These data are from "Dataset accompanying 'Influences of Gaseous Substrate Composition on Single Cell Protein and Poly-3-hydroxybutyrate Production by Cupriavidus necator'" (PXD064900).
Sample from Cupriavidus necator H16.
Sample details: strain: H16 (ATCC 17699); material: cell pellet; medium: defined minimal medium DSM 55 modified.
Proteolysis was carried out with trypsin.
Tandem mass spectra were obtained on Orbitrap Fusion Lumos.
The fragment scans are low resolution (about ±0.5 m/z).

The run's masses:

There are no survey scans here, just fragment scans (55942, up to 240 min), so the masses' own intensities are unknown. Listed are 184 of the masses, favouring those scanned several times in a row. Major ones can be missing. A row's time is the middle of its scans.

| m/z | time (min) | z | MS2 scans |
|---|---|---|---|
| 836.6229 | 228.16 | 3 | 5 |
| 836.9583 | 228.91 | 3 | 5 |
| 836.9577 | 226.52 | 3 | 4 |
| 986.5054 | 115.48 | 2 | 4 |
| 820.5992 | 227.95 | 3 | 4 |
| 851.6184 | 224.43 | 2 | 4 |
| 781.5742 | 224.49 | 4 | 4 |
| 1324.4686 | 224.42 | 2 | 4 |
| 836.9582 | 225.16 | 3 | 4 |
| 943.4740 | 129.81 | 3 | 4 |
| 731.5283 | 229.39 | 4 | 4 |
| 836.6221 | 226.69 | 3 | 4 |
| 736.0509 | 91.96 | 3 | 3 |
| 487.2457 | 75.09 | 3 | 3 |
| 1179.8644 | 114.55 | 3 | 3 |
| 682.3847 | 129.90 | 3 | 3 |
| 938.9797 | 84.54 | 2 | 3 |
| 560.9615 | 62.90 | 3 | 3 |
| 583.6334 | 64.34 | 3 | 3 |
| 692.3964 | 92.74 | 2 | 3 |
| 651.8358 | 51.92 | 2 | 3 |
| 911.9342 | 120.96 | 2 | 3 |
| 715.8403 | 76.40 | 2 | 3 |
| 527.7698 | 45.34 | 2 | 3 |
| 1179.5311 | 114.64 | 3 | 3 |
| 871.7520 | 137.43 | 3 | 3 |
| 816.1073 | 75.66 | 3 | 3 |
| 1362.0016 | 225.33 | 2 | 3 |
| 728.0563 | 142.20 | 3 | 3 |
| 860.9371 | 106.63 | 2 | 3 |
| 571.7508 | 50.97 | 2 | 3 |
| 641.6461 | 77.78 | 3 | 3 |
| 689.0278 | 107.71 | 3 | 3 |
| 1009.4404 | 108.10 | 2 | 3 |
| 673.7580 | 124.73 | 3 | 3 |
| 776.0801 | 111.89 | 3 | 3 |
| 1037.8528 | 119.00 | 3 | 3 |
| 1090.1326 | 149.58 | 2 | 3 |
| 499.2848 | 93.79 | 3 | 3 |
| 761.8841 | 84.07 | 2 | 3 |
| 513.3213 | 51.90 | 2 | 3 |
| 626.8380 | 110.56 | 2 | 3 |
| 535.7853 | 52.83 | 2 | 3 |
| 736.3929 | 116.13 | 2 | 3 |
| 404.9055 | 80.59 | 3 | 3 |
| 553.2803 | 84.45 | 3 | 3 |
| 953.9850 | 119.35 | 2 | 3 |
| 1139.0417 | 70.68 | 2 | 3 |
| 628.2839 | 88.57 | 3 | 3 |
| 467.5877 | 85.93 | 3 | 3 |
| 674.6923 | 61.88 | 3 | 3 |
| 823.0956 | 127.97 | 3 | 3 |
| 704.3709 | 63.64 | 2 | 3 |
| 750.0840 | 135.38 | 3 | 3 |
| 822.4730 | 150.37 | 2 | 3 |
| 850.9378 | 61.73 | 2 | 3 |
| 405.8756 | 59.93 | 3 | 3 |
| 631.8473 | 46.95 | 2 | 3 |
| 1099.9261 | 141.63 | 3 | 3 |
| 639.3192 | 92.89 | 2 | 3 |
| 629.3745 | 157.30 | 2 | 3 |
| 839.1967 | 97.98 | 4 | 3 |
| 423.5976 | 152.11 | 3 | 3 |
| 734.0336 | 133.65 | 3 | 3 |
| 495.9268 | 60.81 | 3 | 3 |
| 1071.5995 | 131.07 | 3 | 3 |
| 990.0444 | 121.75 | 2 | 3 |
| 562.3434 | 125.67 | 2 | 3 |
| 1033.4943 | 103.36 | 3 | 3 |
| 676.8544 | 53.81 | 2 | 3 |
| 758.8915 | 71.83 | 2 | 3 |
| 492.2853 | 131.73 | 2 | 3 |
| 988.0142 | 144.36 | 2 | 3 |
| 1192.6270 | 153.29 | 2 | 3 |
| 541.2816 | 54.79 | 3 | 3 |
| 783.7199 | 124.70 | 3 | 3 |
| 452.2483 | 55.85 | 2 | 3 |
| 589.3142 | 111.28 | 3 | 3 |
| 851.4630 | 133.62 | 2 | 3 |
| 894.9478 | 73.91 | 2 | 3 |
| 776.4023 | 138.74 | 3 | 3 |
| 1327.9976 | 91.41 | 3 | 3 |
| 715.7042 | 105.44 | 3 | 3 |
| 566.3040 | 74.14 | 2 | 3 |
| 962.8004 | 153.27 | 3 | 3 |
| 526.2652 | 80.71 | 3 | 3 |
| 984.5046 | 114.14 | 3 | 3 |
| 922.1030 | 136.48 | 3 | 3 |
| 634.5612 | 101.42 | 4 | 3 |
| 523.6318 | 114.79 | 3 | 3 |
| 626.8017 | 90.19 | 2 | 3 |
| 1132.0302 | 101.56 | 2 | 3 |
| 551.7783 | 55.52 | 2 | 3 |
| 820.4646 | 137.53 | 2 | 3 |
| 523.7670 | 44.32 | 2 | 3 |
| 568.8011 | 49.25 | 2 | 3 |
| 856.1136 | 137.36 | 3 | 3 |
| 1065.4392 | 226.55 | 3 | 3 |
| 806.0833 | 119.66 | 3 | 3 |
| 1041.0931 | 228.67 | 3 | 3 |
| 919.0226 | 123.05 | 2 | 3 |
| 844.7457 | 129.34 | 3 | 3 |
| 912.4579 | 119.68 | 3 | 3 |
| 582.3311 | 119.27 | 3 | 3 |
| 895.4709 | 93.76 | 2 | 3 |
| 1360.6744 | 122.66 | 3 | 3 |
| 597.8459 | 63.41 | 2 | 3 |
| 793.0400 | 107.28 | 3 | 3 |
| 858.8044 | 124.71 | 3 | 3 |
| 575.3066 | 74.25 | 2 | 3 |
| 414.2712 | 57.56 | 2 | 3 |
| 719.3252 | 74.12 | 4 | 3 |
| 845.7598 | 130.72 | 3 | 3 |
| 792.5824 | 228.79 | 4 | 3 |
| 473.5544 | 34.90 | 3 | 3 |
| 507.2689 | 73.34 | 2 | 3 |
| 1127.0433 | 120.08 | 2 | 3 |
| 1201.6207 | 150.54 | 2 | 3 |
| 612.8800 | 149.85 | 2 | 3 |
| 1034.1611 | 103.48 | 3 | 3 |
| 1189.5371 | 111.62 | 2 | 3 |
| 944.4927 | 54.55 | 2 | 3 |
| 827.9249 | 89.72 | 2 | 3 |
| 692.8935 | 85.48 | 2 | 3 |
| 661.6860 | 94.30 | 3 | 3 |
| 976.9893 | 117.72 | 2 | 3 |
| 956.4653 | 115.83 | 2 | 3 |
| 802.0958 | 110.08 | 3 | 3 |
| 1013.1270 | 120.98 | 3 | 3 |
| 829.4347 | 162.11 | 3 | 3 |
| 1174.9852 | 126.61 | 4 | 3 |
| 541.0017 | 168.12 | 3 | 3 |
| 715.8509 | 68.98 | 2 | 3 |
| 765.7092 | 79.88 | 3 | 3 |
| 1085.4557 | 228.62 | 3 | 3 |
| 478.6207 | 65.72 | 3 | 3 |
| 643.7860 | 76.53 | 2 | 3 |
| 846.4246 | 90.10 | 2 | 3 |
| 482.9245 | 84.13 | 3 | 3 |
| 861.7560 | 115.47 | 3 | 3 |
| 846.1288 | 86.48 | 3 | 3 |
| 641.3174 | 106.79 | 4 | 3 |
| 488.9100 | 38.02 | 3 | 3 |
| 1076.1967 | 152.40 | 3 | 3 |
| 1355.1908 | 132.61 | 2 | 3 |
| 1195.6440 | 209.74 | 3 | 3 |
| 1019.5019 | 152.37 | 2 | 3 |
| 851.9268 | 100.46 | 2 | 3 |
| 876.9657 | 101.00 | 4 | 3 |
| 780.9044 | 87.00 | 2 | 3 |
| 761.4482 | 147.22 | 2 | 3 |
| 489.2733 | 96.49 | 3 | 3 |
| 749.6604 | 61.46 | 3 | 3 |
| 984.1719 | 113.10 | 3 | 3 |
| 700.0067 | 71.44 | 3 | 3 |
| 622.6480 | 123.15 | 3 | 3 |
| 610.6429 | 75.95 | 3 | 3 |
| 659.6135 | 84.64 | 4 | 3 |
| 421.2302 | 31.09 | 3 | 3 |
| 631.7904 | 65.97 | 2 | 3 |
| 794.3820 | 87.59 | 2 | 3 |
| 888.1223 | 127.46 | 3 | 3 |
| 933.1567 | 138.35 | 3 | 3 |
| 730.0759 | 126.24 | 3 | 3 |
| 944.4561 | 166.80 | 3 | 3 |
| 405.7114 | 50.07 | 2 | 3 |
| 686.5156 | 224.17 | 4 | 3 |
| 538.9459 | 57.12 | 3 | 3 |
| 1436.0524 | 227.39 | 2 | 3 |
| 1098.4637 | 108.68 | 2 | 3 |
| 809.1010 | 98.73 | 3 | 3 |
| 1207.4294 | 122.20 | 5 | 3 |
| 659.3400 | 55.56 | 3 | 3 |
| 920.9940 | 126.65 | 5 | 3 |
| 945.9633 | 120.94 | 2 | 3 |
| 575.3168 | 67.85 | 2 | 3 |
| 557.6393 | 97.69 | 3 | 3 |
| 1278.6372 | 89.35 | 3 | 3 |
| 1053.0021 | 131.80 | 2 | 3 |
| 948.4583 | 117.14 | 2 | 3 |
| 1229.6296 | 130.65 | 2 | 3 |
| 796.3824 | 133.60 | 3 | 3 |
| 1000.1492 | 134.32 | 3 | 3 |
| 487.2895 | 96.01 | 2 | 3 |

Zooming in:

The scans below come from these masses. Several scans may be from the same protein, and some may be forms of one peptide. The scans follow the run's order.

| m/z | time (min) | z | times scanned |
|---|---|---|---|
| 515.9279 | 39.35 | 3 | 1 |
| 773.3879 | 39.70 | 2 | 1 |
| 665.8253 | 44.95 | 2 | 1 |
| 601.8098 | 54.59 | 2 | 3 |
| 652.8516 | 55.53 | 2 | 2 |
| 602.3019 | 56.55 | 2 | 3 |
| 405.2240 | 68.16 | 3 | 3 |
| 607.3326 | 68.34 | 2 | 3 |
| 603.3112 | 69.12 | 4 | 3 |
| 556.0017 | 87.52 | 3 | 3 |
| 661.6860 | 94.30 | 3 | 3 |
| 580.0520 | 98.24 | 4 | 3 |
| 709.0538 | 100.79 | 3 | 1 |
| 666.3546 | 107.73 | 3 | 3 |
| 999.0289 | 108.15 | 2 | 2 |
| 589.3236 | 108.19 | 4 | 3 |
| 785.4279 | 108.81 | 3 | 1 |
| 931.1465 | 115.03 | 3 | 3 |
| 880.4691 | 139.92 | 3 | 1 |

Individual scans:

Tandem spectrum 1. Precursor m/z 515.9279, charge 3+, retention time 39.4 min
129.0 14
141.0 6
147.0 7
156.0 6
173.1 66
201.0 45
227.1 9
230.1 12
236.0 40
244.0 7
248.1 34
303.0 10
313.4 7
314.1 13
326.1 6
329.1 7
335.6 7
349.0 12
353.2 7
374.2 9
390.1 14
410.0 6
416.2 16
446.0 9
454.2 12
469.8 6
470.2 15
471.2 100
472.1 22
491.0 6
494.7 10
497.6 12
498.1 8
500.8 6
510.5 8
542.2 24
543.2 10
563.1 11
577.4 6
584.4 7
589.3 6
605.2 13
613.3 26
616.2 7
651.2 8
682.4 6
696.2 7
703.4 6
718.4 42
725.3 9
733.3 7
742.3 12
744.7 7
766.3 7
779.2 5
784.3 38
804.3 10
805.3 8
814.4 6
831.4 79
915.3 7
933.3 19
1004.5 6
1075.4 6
Call: SKM[Oxidation]AELGAEAAPAQR
Probability: 0.99
Ions assigned: 236.0: y4²⁺; 303.0: y2; 374.2: y3; 416.2: b4-H2O; 454.2: y4-NH3; 471.2: y4; 472.1: y4 iso1; 542.2: y5; 543.2: y5 iso1; 563.1: b5; 613.3: y6; 733.3: b7; 742.3: y7; 804.3: b8; 933.3: b9; 1004.5: b10; 1075.4: b11

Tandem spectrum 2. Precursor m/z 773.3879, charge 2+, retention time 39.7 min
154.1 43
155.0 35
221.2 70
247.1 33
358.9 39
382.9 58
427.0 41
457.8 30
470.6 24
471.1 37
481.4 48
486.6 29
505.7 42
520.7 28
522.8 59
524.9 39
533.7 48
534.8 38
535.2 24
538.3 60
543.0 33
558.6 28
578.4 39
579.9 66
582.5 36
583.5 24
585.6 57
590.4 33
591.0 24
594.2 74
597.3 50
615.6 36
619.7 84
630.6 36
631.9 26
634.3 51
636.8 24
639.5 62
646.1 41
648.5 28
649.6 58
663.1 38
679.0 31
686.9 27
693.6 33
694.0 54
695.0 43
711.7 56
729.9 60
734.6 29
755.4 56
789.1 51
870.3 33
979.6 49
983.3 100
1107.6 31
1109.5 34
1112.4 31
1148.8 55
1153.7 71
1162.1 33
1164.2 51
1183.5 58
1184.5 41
Call: SKM[Oxidation]AELGAEAAPAQR
Probability: 0.90
Ions assigned: 471.1: y4; 535.2: a5; 648.5: a6; 729.9: y14²⁺; 870.3: y9; 983.3: y10; 1112.4: y11; 1183.5: y12; 1184.5: y12 iso1

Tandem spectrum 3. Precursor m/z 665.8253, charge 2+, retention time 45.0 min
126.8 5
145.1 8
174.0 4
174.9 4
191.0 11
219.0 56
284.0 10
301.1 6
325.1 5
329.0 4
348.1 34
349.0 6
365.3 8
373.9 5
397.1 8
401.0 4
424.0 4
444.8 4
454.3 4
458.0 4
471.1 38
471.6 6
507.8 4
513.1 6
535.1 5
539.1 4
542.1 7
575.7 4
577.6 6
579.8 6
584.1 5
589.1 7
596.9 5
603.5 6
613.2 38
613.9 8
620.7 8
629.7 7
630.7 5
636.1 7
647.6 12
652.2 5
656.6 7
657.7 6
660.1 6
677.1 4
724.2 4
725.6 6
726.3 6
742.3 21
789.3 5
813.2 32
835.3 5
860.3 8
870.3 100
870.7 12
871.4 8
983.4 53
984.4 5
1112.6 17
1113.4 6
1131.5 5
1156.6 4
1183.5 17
Against scan 2, this peptide measures about 215.13 Da lighter. The peaks in common include that scan's y4, y9, y10, y11 and y12.
Call: M[Oxidation]AELGAEAAPAQR
Probability: 0.99
Ions assigned: 191.0: a2; 219.0: b2; 348.1: b3; 471.1: y4; 542.1: y5; 589.1: b6; 613.2: y6; 724.2: y7-H2O; 742.3: y7; 789.3: b8; 813.2: y8; 860.3: b9; 870.3: y9; 983.4: y10; 984.4: y10 iso1; 1112.6: y11; 1183.5: y12

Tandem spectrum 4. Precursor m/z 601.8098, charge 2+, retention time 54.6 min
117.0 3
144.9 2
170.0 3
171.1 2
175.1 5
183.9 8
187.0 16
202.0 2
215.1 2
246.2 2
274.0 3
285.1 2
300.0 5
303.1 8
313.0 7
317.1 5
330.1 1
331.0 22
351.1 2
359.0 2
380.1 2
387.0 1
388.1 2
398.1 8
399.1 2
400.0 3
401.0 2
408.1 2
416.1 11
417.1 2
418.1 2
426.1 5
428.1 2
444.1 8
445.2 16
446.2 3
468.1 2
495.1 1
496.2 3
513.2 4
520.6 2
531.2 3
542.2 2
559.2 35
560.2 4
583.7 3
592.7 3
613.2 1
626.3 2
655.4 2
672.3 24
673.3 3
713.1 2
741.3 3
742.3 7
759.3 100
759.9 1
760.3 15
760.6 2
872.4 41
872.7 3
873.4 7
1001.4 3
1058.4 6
Call: GSGEISLNGAAAR
Probability: 0.99
Ions assigned: 117.0: a2; 144.9: b2; 175.1: y1; 183.9: b3-H2O; 300.0: y3-NH3; 303.1: a4; 313.0: b4-H2O; 317.1: y3; 331.0: b4; 388.1: y4; 416.1: a5; 426.1: b5-H2O; 444.1: b5; 445.2: y5; 446.2: y5 iso1; 513.2: b6-H2O; 531.2: b6; 559.2: y6; 560.2: y6 iso1; 592.7: parent-H2O²⁺; 672.3: y7; 673.3: y7 iso1; 742.3: y8-NH3; 759.3: y8; 872.4: y9; 1001.4: y10; 1058.4: y11

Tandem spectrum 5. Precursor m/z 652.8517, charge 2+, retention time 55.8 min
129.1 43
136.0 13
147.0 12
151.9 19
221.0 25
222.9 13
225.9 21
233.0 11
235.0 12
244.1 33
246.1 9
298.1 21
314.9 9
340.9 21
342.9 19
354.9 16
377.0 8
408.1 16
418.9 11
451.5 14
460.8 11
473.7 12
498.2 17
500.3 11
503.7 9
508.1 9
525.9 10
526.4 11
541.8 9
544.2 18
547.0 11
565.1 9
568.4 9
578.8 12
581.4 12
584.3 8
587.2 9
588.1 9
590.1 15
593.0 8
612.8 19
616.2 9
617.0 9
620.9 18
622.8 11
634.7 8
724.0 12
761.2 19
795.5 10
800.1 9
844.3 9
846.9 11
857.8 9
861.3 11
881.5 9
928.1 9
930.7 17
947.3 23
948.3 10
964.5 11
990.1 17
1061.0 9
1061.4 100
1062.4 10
Call: GGYVLRDSVNPK
Probability: 0.99
Ions assigned: 129.1: y1-H2O; 136.0: imm Y; 147.0: y1; 244.1: y2; 377.0: b4; 408.1: y7²⁺; 544.2: y5; 761.2: b7; 947.3: b9; 948.3: b9 iso1; 1061.4: b10; 1062.4: b10 iso1

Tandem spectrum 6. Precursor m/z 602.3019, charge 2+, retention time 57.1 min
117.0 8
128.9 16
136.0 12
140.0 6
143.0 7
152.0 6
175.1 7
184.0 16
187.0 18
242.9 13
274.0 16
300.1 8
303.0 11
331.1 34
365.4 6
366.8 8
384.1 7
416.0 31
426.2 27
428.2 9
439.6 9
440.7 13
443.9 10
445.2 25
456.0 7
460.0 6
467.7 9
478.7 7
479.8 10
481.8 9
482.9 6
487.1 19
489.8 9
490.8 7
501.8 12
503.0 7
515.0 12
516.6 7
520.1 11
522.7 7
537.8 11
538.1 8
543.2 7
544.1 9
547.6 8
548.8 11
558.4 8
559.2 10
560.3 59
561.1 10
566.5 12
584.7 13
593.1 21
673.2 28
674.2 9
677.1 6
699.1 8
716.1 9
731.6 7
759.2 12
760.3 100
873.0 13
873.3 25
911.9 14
Against scan 4, this peptide measures about 0.98 Da heavier. The peaks in common include scan 4's b4, y1 and y5.
Call: GSGEISLN[Deamidated]GAAAR
Probability: 0.99
Ions assigned: 117.0: a2; 175.1: y1; 184.0: b3-H2O; 300.1: y3-NH3; 303.0: a4; 331.1: b4; 416.0: a5; 426.2: b5-H2O; 428.2: y5-NH3 or y9-H2O²⁺; 445.2: y5; 501.8: y10²⁺; 543.2: y6-NH3; 560.3: y6; 561.1: y6 iso1; 593.1: parent-H2O²⁺; 673.2: y7; 674.2: y7 iso1; 759.2: b8; 760.3: y8; 873.3: y9

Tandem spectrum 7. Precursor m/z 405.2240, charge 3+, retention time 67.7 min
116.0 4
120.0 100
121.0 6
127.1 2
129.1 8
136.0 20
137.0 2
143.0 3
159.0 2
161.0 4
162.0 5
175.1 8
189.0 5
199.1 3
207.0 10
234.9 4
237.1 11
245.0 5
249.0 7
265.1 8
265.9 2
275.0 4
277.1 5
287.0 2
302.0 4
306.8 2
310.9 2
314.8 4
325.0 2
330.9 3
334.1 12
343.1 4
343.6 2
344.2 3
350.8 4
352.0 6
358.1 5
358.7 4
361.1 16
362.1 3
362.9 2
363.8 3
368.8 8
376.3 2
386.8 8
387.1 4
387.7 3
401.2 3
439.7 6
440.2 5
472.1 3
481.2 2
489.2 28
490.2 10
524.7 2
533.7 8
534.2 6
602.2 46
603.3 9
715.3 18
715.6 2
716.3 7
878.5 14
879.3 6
Call: FSTYIIKGER
Probability: 0.99
Ions assigned: 120.0: imm F; 136.0: imm Y; 175.1: y1; 207.0: a2; 343.1: y3-H2O; 358.1: y6²⁺; 361.1: y3; 362.1: y3 iso1; 439.7: y7²⁺; 489.2: y4; 602.2: y5; 603.3: y5 iso1; 715.3: y6; 878.5: y7; 879.3: y7 iso1

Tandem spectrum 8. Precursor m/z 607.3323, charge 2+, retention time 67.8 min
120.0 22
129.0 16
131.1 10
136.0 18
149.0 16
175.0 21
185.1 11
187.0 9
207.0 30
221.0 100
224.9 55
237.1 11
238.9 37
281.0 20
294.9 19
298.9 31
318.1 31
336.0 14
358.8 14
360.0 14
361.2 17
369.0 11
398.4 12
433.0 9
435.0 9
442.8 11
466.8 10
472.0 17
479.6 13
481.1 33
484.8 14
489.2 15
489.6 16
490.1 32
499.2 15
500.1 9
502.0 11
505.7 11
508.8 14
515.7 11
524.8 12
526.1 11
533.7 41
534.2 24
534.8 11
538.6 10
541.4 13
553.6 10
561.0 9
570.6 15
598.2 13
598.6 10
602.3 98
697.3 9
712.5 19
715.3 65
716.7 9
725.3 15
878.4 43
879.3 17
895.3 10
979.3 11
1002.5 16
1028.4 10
The same neutral mass as scan 7, at another charge and at about the same time. The peaks in common include scan 7's y1, y3, y4, y5, y6 and y7.
Call: FSTYIIKGER
Probability: 0.99
Ions assigned: 136.0: imm Y; 175.0: y1; 207.0: a2; 318.1: b3-H2O; 336.0: b3; 361.2: y3; 481.1: b4-H2O; 489.2: y4; 490.1: y8²⁺; 499.2: b4; 533.7: y9²⁺; 598.2: parent-H2O²⁺; 602.3: y5; 697.3: a6 or y6-H2O; 715.3: y6; 725.3: b6; 878.4: y7; 879.3: y7 iso1

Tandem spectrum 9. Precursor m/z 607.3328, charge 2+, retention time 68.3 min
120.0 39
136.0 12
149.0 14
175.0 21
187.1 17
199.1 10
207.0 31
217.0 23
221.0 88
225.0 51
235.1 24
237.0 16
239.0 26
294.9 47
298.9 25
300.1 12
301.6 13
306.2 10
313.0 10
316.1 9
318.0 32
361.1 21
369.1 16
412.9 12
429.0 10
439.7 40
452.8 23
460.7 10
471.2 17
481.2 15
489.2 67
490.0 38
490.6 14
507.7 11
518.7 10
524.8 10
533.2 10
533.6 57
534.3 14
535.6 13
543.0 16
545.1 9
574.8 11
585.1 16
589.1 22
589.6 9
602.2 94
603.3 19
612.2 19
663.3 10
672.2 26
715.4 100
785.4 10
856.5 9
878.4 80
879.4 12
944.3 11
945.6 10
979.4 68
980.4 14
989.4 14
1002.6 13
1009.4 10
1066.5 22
The same neutral mass as scan 7, in a different charge state. The peaks in common include scan 7's y1, y3, y4, y5, y6, y7 and y7²⁺.
Call: FSTYIIKGER
Probability: 0.99
Ions assigned: 136.0: imm Y; 175.0: y1; 207.0: a2; 217.0: b2-H2O; 235.1: b2; 301.6: y5²⁺; 318.0: b3-H2O; 361.1: y3; 439.7: y7²⁺; 471.2: y4-H2O or a4; 481.2: b4-H2O or y8-H2O²⁺; 489.2: y4; 533.6: y9²⁺; 602.2: y5; 603.3: y5 iso1; 612.2: b5; 715.4: y6; 878.4: y7; 879.4: y7 iso1; 979.4: y8; 980.4: y8 iso1; 1066.5: y9

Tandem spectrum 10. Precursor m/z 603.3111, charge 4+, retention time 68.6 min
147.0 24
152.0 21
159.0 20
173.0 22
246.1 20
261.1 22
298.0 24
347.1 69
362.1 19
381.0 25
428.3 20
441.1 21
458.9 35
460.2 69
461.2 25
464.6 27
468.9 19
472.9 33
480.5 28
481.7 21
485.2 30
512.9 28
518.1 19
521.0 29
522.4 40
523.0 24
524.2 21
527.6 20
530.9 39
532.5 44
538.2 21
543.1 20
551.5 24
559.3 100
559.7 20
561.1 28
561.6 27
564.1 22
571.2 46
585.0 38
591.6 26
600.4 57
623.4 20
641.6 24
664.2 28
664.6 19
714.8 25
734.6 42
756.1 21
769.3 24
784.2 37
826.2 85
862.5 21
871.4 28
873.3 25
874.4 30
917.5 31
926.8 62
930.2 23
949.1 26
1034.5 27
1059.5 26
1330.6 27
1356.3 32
Call: GAPNKEGGHDVHGAPLGGAEVLATR
Probability: 0.90
Ions assigned: 347.1: y3; 460.2: y4; 461.2: y4 iso1; 532.5: b17³⁺; 551.5: b18³⁺; 559.3: y5; 600.4: b12²⁺; 664.2: b14²⁺; 769.3: b16²⁺; 826.2: b18²⁺; 873.3: y9; 917.5: b20-H2O²⁺; 926.8: b20²⁺; 1034.5: a11

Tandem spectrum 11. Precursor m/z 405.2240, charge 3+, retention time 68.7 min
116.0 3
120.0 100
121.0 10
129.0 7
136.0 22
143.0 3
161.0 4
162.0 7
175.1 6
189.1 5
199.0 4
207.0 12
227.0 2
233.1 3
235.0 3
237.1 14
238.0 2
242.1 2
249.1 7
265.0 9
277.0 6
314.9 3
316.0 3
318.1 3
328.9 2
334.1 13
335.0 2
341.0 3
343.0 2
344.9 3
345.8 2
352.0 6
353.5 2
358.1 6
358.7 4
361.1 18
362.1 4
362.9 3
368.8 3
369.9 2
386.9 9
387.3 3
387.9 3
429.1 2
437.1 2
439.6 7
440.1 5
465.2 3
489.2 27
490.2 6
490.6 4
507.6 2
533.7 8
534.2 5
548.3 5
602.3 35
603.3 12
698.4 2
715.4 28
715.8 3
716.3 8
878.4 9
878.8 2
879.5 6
Same precursor as scan 7. The peaks in common include that scan's y1, y3, y4, y5, y6, y6²⁺ and y7.
Call: FSTYIIKGER
Probability: 0.99
Ions assigned: 120.0: imm F; 136.0: imm Y; 175.1: y1; 207.0: a2; 235.0: b2; 318.1: b3-H2O; 358.1: y6²⁺; 361.1: y3; 362.1: y3 iso1; 489.2: y4; 602.3: y5; 603.3: y5 iso1; 715.4: y6; 878.4: y7

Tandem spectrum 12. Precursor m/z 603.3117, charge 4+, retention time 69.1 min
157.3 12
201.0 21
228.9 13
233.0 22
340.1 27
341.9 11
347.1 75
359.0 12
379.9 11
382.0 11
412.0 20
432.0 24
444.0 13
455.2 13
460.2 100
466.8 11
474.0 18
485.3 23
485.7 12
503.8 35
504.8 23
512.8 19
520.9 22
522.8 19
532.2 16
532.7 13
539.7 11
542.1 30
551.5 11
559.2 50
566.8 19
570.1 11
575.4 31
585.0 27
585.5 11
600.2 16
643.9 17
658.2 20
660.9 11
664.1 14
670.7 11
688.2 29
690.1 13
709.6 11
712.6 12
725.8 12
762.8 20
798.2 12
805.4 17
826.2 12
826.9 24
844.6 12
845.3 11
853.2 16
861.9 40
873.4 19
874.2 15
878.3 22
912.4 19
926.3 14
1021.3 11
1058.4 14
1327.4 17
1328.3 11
The same precursor as scan 10. Recurring here: that scan's b12²⁺, b14²⁺, b18²⁺, b20²⁺, y3, y4, y5 and y9.
Call: GAPNKEGGHDVHGAPLGGAEVLATR
Probability: 0.99
Ions assigned: 340.1: b4; 347.1: y3; 460.2: y4; 532.2: b11²⁺ or b17³⁺; 559.2: y5; 600.2: b12²⁺; 664.1: b14²⁺; 688.2: y6; 712.6: b23³⁺ or b15²⁺; 826.2: b18²⁺; 861.9: b19²⁺; 873.4: y9; 926.3: b20²⁺

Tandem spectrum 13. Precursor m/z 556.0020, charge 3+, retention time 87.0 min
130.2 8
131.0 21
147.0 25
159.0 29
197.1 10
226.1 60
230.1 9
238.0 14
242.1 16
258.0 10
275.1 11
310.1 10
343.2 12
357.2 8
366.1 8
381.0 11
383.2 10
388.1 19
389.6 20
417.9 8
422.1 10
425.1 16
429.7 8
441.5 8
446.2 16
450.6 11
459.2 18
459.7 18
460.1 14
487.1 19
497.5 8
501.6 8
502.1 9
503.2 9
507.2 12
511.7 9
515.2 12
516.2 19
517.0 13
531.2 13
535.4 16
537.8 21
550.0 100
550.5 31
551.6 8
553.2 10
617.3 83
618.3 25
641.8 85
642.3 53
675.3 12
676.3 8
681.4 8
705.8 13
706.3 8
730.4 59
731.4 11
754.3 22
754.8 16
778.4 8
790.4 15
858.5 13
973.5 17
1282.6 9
Call: GTPKPVIDKLSAALQK
Probability: 0.99
Ions assigned: 131.0: a2; 147.0: y1; 159.0: b2; 230.1: y4²⁺; 238.0: b3-H2O; 258.0: y2-NH3; 275.1: y2; 388.1: y3; 429.7: y8²⁺; 459.2: y4; 459.7: b9-H2O²⁺; 487.1: y9²⁺; 516.2: b10-H2O²⁺; 550.0: parent-H2O³⁺; 617.3: y6; 618.3: y6 iso1; 641.8: y12²⁺; 675.3: b7-H2O; 705.8: y13²⁺; 730.4: y7; 731.4: y7 iso1; 754.3: y14²⁺; 790.4: b8-H2O; 858.5: y8; 973.5: y9; 1282.6: y12

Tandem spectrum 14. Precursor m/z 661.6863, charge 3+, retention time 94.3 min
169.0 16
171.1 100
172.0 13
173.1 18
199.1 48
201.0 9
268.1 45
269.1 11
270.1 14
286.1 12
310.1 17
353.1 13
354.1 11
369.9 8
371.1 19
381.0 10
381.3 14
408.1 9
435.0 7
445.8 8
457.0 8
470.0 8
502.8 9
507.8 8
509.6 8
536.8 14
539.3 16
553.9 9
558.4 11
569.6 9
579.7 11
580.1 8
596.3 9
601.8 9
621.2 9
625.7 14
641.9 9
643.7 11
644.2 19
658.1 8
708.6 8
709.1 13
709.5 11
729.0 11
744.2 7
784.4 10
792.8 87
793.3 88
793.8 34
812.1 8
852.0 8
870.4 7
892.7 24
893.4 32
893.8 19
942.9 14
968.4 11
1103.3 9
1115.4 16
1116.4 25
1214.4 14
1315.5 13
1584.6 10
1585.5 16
Call: VVSIPATTVFDKQDTAYK
Probability: 0.99
Ions assigned: 171.1: a2; 199.1: b2; 268.1: b3-H2O; 286.1: b3; 310.1: y2; 371.1: a4; 381.0: y3; 435.0: b9²⁺; 539.3: a6; 558.4: y9²⁺; 580.1: y5-NH3; 658.1: y11²⁺; 709.1: y12²⁺; 744.2: y13²⁺; 793.3: y14²⁺; 893.4: y16²⁺; 942.9: y17²⁺; 968.4: y8; 1115.4: y9; 1214.4: y10; 1315.5: y11; 1584.6: y14

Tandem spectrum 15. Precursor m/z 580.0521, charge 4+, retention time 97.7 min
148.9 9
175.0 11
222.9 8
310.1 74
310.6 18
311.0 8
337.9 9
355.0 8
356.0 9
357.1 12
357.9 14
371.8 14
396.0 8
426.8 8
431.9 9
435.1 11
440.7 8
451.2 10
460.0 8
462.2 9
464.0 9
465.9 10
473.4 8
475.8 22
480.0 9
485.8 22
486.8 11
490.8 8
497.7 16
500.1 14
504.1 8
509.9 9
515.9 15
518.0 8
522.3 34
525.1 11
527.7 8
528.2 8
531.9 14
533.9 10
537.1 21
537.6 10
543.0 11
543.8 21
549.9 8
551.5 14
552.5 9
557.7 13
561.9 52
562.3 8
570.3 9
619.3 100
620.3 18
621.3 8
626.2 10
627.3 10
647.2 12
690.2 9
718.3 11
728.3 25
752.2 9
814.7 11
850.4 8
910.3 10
Call: NDGHTLLIHHIGM[Oxidation]ATAPALYR
Probability: 0.99
Ions assigned: 175.0: y1; 310.1: y5²⁺; 451.2: y3; 522.3: y4; 525.1: b5; 533.9: y10²⁺; 619.3: y5; 626.2: b11²⁺ or y17-H2O³⁺; 690.2: y6; 728.3: b13²⁺; 814.7: b15²⁺

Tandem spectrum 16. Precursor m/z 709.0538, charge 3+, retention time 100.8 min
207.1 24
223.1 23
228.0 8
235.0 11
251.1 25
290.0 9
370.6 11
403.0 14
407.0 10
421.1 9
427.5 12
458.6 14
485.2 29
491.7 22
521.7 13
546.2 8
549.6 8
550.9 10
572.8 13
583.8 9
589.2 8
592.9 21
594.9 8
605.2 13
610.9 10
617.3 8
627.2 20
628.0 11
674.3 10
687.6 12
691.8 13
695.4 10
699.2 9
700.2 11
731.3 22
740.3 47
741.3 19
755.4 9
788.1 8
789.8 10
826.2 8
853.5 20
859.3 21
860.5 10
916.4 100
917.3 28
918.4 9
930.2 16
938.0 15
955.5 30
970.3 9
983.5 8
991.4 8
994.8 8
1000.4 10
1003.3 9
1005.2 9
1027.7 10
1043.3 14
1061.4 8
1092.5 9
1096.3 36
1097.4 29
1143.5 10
Call: HLGATM[Oxidation]IIENLGGAGGTIGAKK
Probability: 0.99
Ions assigned: 223.1: a2; 251.1: b2; 290.0: b3-H2O; 370.6: b7²⁺; 403.0: y4; 458.6: y11²⁺; 491.7: b9²⁺; 605.2: b11²⁺; 617.3: y6; 627.2: b6; 628.0: b6 iso1; 674.3: y7; 731.3: y8; 740.3: b7; 741.3: b7 iso1; 859.3: y10; 916.4: y11; 917.3: y11 iso1; 938.0: y20²⁺; 994.8: y21²⁺; 1096.3: b10; 1097.4: b10 iso1; 1143.5: y13

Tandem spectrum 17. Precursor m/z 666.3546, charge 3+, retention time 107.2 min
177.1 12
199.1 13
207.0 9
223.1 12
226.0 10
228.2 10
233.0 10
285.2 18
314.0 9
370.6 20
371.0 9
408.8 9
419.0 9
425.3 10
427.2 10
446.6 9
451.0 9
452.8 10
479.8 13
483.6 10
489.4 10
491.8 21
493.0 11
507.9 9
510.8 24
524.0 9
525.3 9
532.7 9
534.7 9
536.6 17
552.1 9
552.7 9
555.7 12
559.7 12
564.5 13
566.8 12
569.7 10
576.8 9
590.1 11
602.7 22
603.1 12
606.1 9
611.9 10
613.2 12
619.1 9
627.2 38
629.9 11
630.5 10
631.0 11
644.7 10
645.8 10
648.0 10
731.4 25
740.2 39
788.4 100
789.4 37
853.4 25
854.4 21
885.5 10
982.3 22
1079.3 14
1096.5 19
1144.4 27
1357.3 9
Against scan 16, this peptide measures about 128.10 Da lighter. Recurring here: that scan's b6, b7, b7²⁺, b9²⁺ and b10. Shifted by that mass: scan 16's y6 to 489.4 (y5 here), y8 to 603.1 (y7 here), y10 to 731.4 (y9 here), y11 to 788.4 (y10 here).
Call: HLGATM[Oxidation]IIENLGGAGGTIGAK
Probability: 0.99
Ions assigned: 223.1: a2; 233.0: b2-H2O; 314.0: b6²⁺; 370.6: b7²⁺; 427.2: b8²⁺; 451.0: y11²⁺; 489.4: y5; 491.8: b9²⁺; 603.1: y7; 627.2: b6; 731.4: y9; 740.2: b7; 788.4: y10; 789.4: y10 iso1; 853.4: b8; 982.3: b9; 1096.5: b10; 1144.4: y13

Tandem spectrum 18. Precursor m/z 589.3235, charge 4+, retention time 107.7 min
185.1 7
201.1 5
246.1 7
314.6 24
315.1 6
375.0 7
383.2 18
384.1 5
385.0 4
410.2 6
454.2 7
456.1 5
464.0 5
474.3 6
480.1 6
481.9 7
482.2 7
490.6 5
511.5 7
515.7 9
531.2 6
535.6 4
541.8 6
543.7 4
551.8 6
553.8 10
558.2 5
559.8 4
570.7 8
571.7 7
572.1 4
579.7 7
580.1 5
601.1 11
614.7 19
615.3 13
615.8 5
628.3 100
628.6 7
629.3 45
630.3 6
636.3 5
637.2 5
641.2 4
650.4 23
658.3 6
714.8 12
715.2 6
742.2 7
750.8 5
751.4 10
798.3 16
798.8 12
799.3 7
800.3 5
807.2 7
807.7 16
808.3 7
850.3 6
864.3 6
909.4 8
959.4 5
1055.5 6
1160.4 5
Call: RVEAFKDIPTAAEQGLPGVEVK
Probability: 0.99
Ions assigned: 246.1: y2; 314.6: y6²⁺; 375.0: y3; 474.3: y4; 531.2: y5; 614.7: b11²⁺; 628.3: y6; 714.8: b13²⁺; 798.3: y8; 807.7: b15²⁺; 909.4: y9-NH3; 959.4: b8; 1055.5: y10

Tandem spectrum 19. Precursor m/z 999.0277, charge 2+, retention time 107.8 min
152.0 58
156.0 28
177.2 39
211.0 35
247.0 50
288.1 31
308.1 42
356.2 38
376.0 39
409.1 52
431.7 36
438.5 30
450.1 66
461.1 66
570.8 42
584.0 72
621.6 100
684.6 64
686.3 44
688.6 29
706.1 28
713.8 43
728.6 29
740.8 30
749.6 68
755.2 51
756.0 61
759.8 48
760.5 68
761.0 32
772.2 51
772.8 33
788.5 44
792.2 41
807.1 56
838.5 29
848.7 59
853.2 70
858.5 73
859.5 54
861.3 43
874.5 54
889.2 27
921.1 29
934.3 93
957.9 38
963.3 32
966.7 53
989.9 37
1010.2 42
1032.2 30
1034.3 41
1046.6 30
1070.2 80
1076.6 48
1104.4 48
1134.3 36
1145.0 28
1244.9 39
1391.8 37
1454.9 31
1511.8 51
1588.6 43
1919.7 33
Call: HLGATM[Oxidation]IIENLGGAGGTIGAK
Probability: 0.90
Ions assigned: 308.1: b3; 759.8: y16²⁺; 788.5: y10; 989.9: parent-H2O²⁺

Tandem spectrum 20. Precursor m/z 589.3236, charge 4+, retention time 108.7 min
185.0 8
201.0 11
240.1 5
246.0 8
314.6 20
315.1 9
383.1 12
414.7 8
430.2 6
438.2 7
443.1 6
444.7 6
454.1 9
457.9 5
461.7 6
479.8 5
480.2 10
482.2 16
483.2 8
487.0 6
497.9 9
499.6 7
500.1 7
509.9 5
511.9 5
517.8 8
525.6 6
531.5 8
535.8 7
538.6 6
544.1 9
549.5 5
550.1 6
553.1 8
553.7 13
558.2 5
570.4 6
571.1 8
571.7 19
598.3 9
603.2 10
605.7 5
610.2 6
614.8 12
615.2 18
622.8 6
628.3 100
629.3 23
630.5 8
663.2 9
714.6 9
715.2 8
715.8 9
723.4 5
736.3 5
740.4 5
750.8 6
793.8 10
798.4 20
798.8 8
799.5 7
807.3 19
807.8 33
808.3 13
The same precursor as scan 18. Recurring here: that scan's b11²⁺, b15²⁺, y2, y6, y6²⁺ and y8.
Call: RVEAFKDIPTAAEQGLPGVEVK
Probability: 0.90
Ions assigned: 246.0: y2; 314.6: y6²⁺; 438.2: b4-H2O; 480.2: b8²⁺; 603.2: b5; 615.2: b11²⁺; 628.3: y6; 629.3: y6 iso1; 723.4: y7-H2O; 798.4: y8; 807.8: b15²⁺

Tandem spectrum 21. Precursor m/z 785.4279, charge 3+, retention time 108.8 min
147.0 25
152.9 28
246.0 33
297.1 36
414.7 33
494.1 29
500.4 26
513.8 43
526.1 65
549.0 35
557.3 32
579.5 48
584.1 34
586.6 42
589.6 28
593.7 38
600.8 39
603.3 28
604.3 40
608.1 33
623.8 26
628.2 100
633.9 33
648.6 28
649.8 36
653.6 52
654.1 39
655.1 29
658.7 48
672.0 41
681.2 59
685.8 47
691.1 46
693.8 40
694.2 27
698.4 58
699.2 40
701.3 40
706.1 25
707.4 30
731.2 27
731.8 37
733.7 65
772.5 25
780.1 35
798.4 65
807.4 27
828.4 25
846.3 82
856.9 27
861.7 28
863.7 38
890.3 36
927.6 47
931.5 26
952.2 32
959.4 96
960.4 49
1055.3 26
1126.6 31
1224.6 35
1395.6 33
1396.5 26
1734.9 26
Same neutral mass as scan 18, at another charge. Recurring here: that scan's b8, b15²⁺, y2, y6 and y8.
Call: RVEAFKDIPTAAEQGLPGVEVK
Probability: 0.99
Ions assigned: 147.0: y1; 246.0: y2; 579.5: b10²⁺; 603.3: b5; 628.2: y6; 633.9: y18³⁺; 649.8: y13²⁺; 698.4: y14²⁺; 731.2: b6; 798.4: y8; 807.4: b15²⁺; 828.4: b7-H2O; 846.3: b7; 863.7: b16²⁺; 931.5: a8; 959.4: b8; 960.4: b8 iso1; 1055.3: y10 or b20²⁺; 1126.6: y11; 1395.6: y14; 1396.5: y14 iso1; 1734.9: y17-NH3

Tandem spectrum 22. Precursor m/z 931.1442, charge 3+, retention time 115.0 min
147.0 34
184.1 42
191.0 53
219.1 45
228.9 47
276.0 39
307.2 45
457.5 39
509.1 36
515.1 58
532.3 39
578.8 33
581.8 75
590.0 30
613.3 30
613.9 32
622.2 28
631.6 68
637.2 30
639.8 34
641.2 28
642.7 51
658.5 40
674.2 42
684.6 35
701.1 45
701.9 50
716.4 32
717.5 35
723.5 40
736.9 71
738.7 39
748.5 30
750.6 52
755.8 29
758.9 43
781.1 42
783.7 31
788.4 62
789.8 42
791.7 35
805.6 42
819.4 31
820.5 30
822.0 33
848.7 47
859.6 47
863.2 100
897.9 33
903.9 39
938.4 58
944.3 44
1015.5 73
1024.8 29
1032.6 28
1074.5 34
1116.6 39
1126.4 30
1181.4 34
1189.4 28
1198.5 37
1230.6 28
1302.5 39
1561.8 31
Call: AM[Oxidation]PSAPHEVLLVIDANTGQNALQQTR at M+1
Probability: 0.90
Ions assigned: 191.0: a2; 219.1: b2; 276.0: y2; 532.3: y4; 581.8: b11²⁺; 631.6: b12²⁺; 716.4: y6; 781.1: b15²⁺; 1015.5: y9; 1116.6: y10; 1230.6: y11

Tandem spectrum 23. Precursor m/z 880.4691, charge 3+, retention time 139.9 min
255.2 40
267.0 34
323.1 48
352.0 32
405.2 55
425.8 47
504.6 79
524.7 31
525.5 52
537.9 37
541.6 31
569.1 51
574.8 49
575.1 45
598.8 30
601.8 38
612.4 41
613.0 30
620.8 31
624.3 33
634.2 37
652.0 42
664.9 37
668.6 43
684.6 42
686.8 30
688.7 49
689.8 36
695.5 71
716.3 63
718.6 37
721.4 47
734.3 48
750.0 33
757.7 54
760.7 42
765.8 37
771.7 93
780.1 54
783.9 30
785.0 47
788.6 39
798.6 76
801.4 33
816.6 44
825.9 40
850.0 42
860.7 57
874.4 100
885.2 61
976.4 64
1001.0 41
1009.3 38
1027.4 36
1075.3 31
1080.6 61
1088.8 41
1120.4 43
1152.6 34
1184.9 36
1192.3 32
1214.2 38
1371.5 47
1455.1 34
Call: no reliable match

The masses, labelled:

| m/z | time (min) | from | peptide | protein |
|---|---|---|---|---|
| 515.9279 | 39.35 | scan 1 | SKM[Oxidation]AELGAEAAPAQR | Probable extra-cytoplasmic solute receptor (Q0KF71) |
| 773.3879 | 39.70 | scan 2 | SKM[Oxidation]AELGAEAAPAQR | Probable extra-cytoplasmic solute receptor (Q0KF71) |
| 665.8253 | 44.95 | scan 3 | M[Oxidation]AELGAEAAPAQR | Probable extra-cytoplasmic solute receptor (Q0KF71) |
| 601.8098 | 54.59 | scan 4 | GSGEISLNGAAAR | panD |
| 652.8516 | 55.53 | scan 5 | GGYVLRDSVNPK | tktA |
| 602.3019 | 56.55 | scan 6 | GSGEISLN[Deamidated]GAAAR | panD |
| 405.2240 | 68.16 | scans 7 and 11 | FSTYIIKGER | panD |
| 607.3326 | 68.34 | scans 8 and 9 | FSTYIIKGER | panD |
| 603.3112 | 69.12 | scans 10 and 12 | GAPNKEGGHDVHGAPLGGAEVLATR | tktA |
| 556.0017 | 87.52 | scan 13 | GTPKPVIDKLSAALQK | Probable extra-cytoplasmic solute receptor (Q0KF71) |
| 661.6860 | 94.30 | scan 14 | VVSIPATTVFDKQDTAYK | tktA |
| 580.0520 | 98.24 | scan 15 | NDGHTLLIHHIGM[Oxidation]ATAPALYR | Probable extra-cytoplasmic solute receptor (Q0KF71) |
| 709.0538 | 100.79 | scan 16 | HLGATM[Oxidation]IIENLGGAGGTIGAKK | Probable extra-cytoplasmic solute receptor (Q0KF71) |
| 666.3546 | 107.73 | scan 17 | HLGATM[Oxidation]IIENLGGAGGTIGAK | Probable extra-cytoplasmic solute receptor (Q0KF71) |
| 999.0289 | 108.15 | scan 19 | HLGATM[Oxidation]IIENLGGAGGTIGAK | Probable extra-cytoplasmic solute receptor (Q0KF71) |
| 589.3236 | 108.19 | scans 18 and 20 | RVEAFKDIPTAAEQGLPGVEVK | Probable extra-cytoplasmic solute receptor (Q0KF71) |
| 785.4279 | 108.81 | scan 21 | RVEAFKDIPTAAEQGLPGVEVK | Probable extra-cytoplasmic solute receptor (Q0KF71) |
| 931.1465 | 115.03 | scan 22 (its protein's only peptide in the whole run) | AM[Oxidation]PSAPHEVLLVIDANTGQNALQQTR at M+1 | ftsY (rests on one peptide) |
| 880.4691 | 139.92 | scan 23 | not assigned | - |

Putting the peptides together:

- Scans 1, 2, 3, 13, 15, 16, 17, 18, 19, 20 and 21: 7 peptides of Probable extra-cytoplasmic solute receptor (H16_A0198, Q0KF71). These scans cover residues 60-81, 87-107, 230-251, 261-276 and 285-299 of its 328 residues.
- Scans 4, 6, 7, 8, 9 and 11: 2 peptides of Aspartate 1-decarboxylase (panD, Q9ZHI5). These scans cover residues 55-77 of its 120 residues.
- Scans 5, 10, 12 and 14: 3 peptides of Transketolase (tktA, Q0K6Z9). These scans cover residues 262-286, 551-562 and 596-613 of its 677 residues.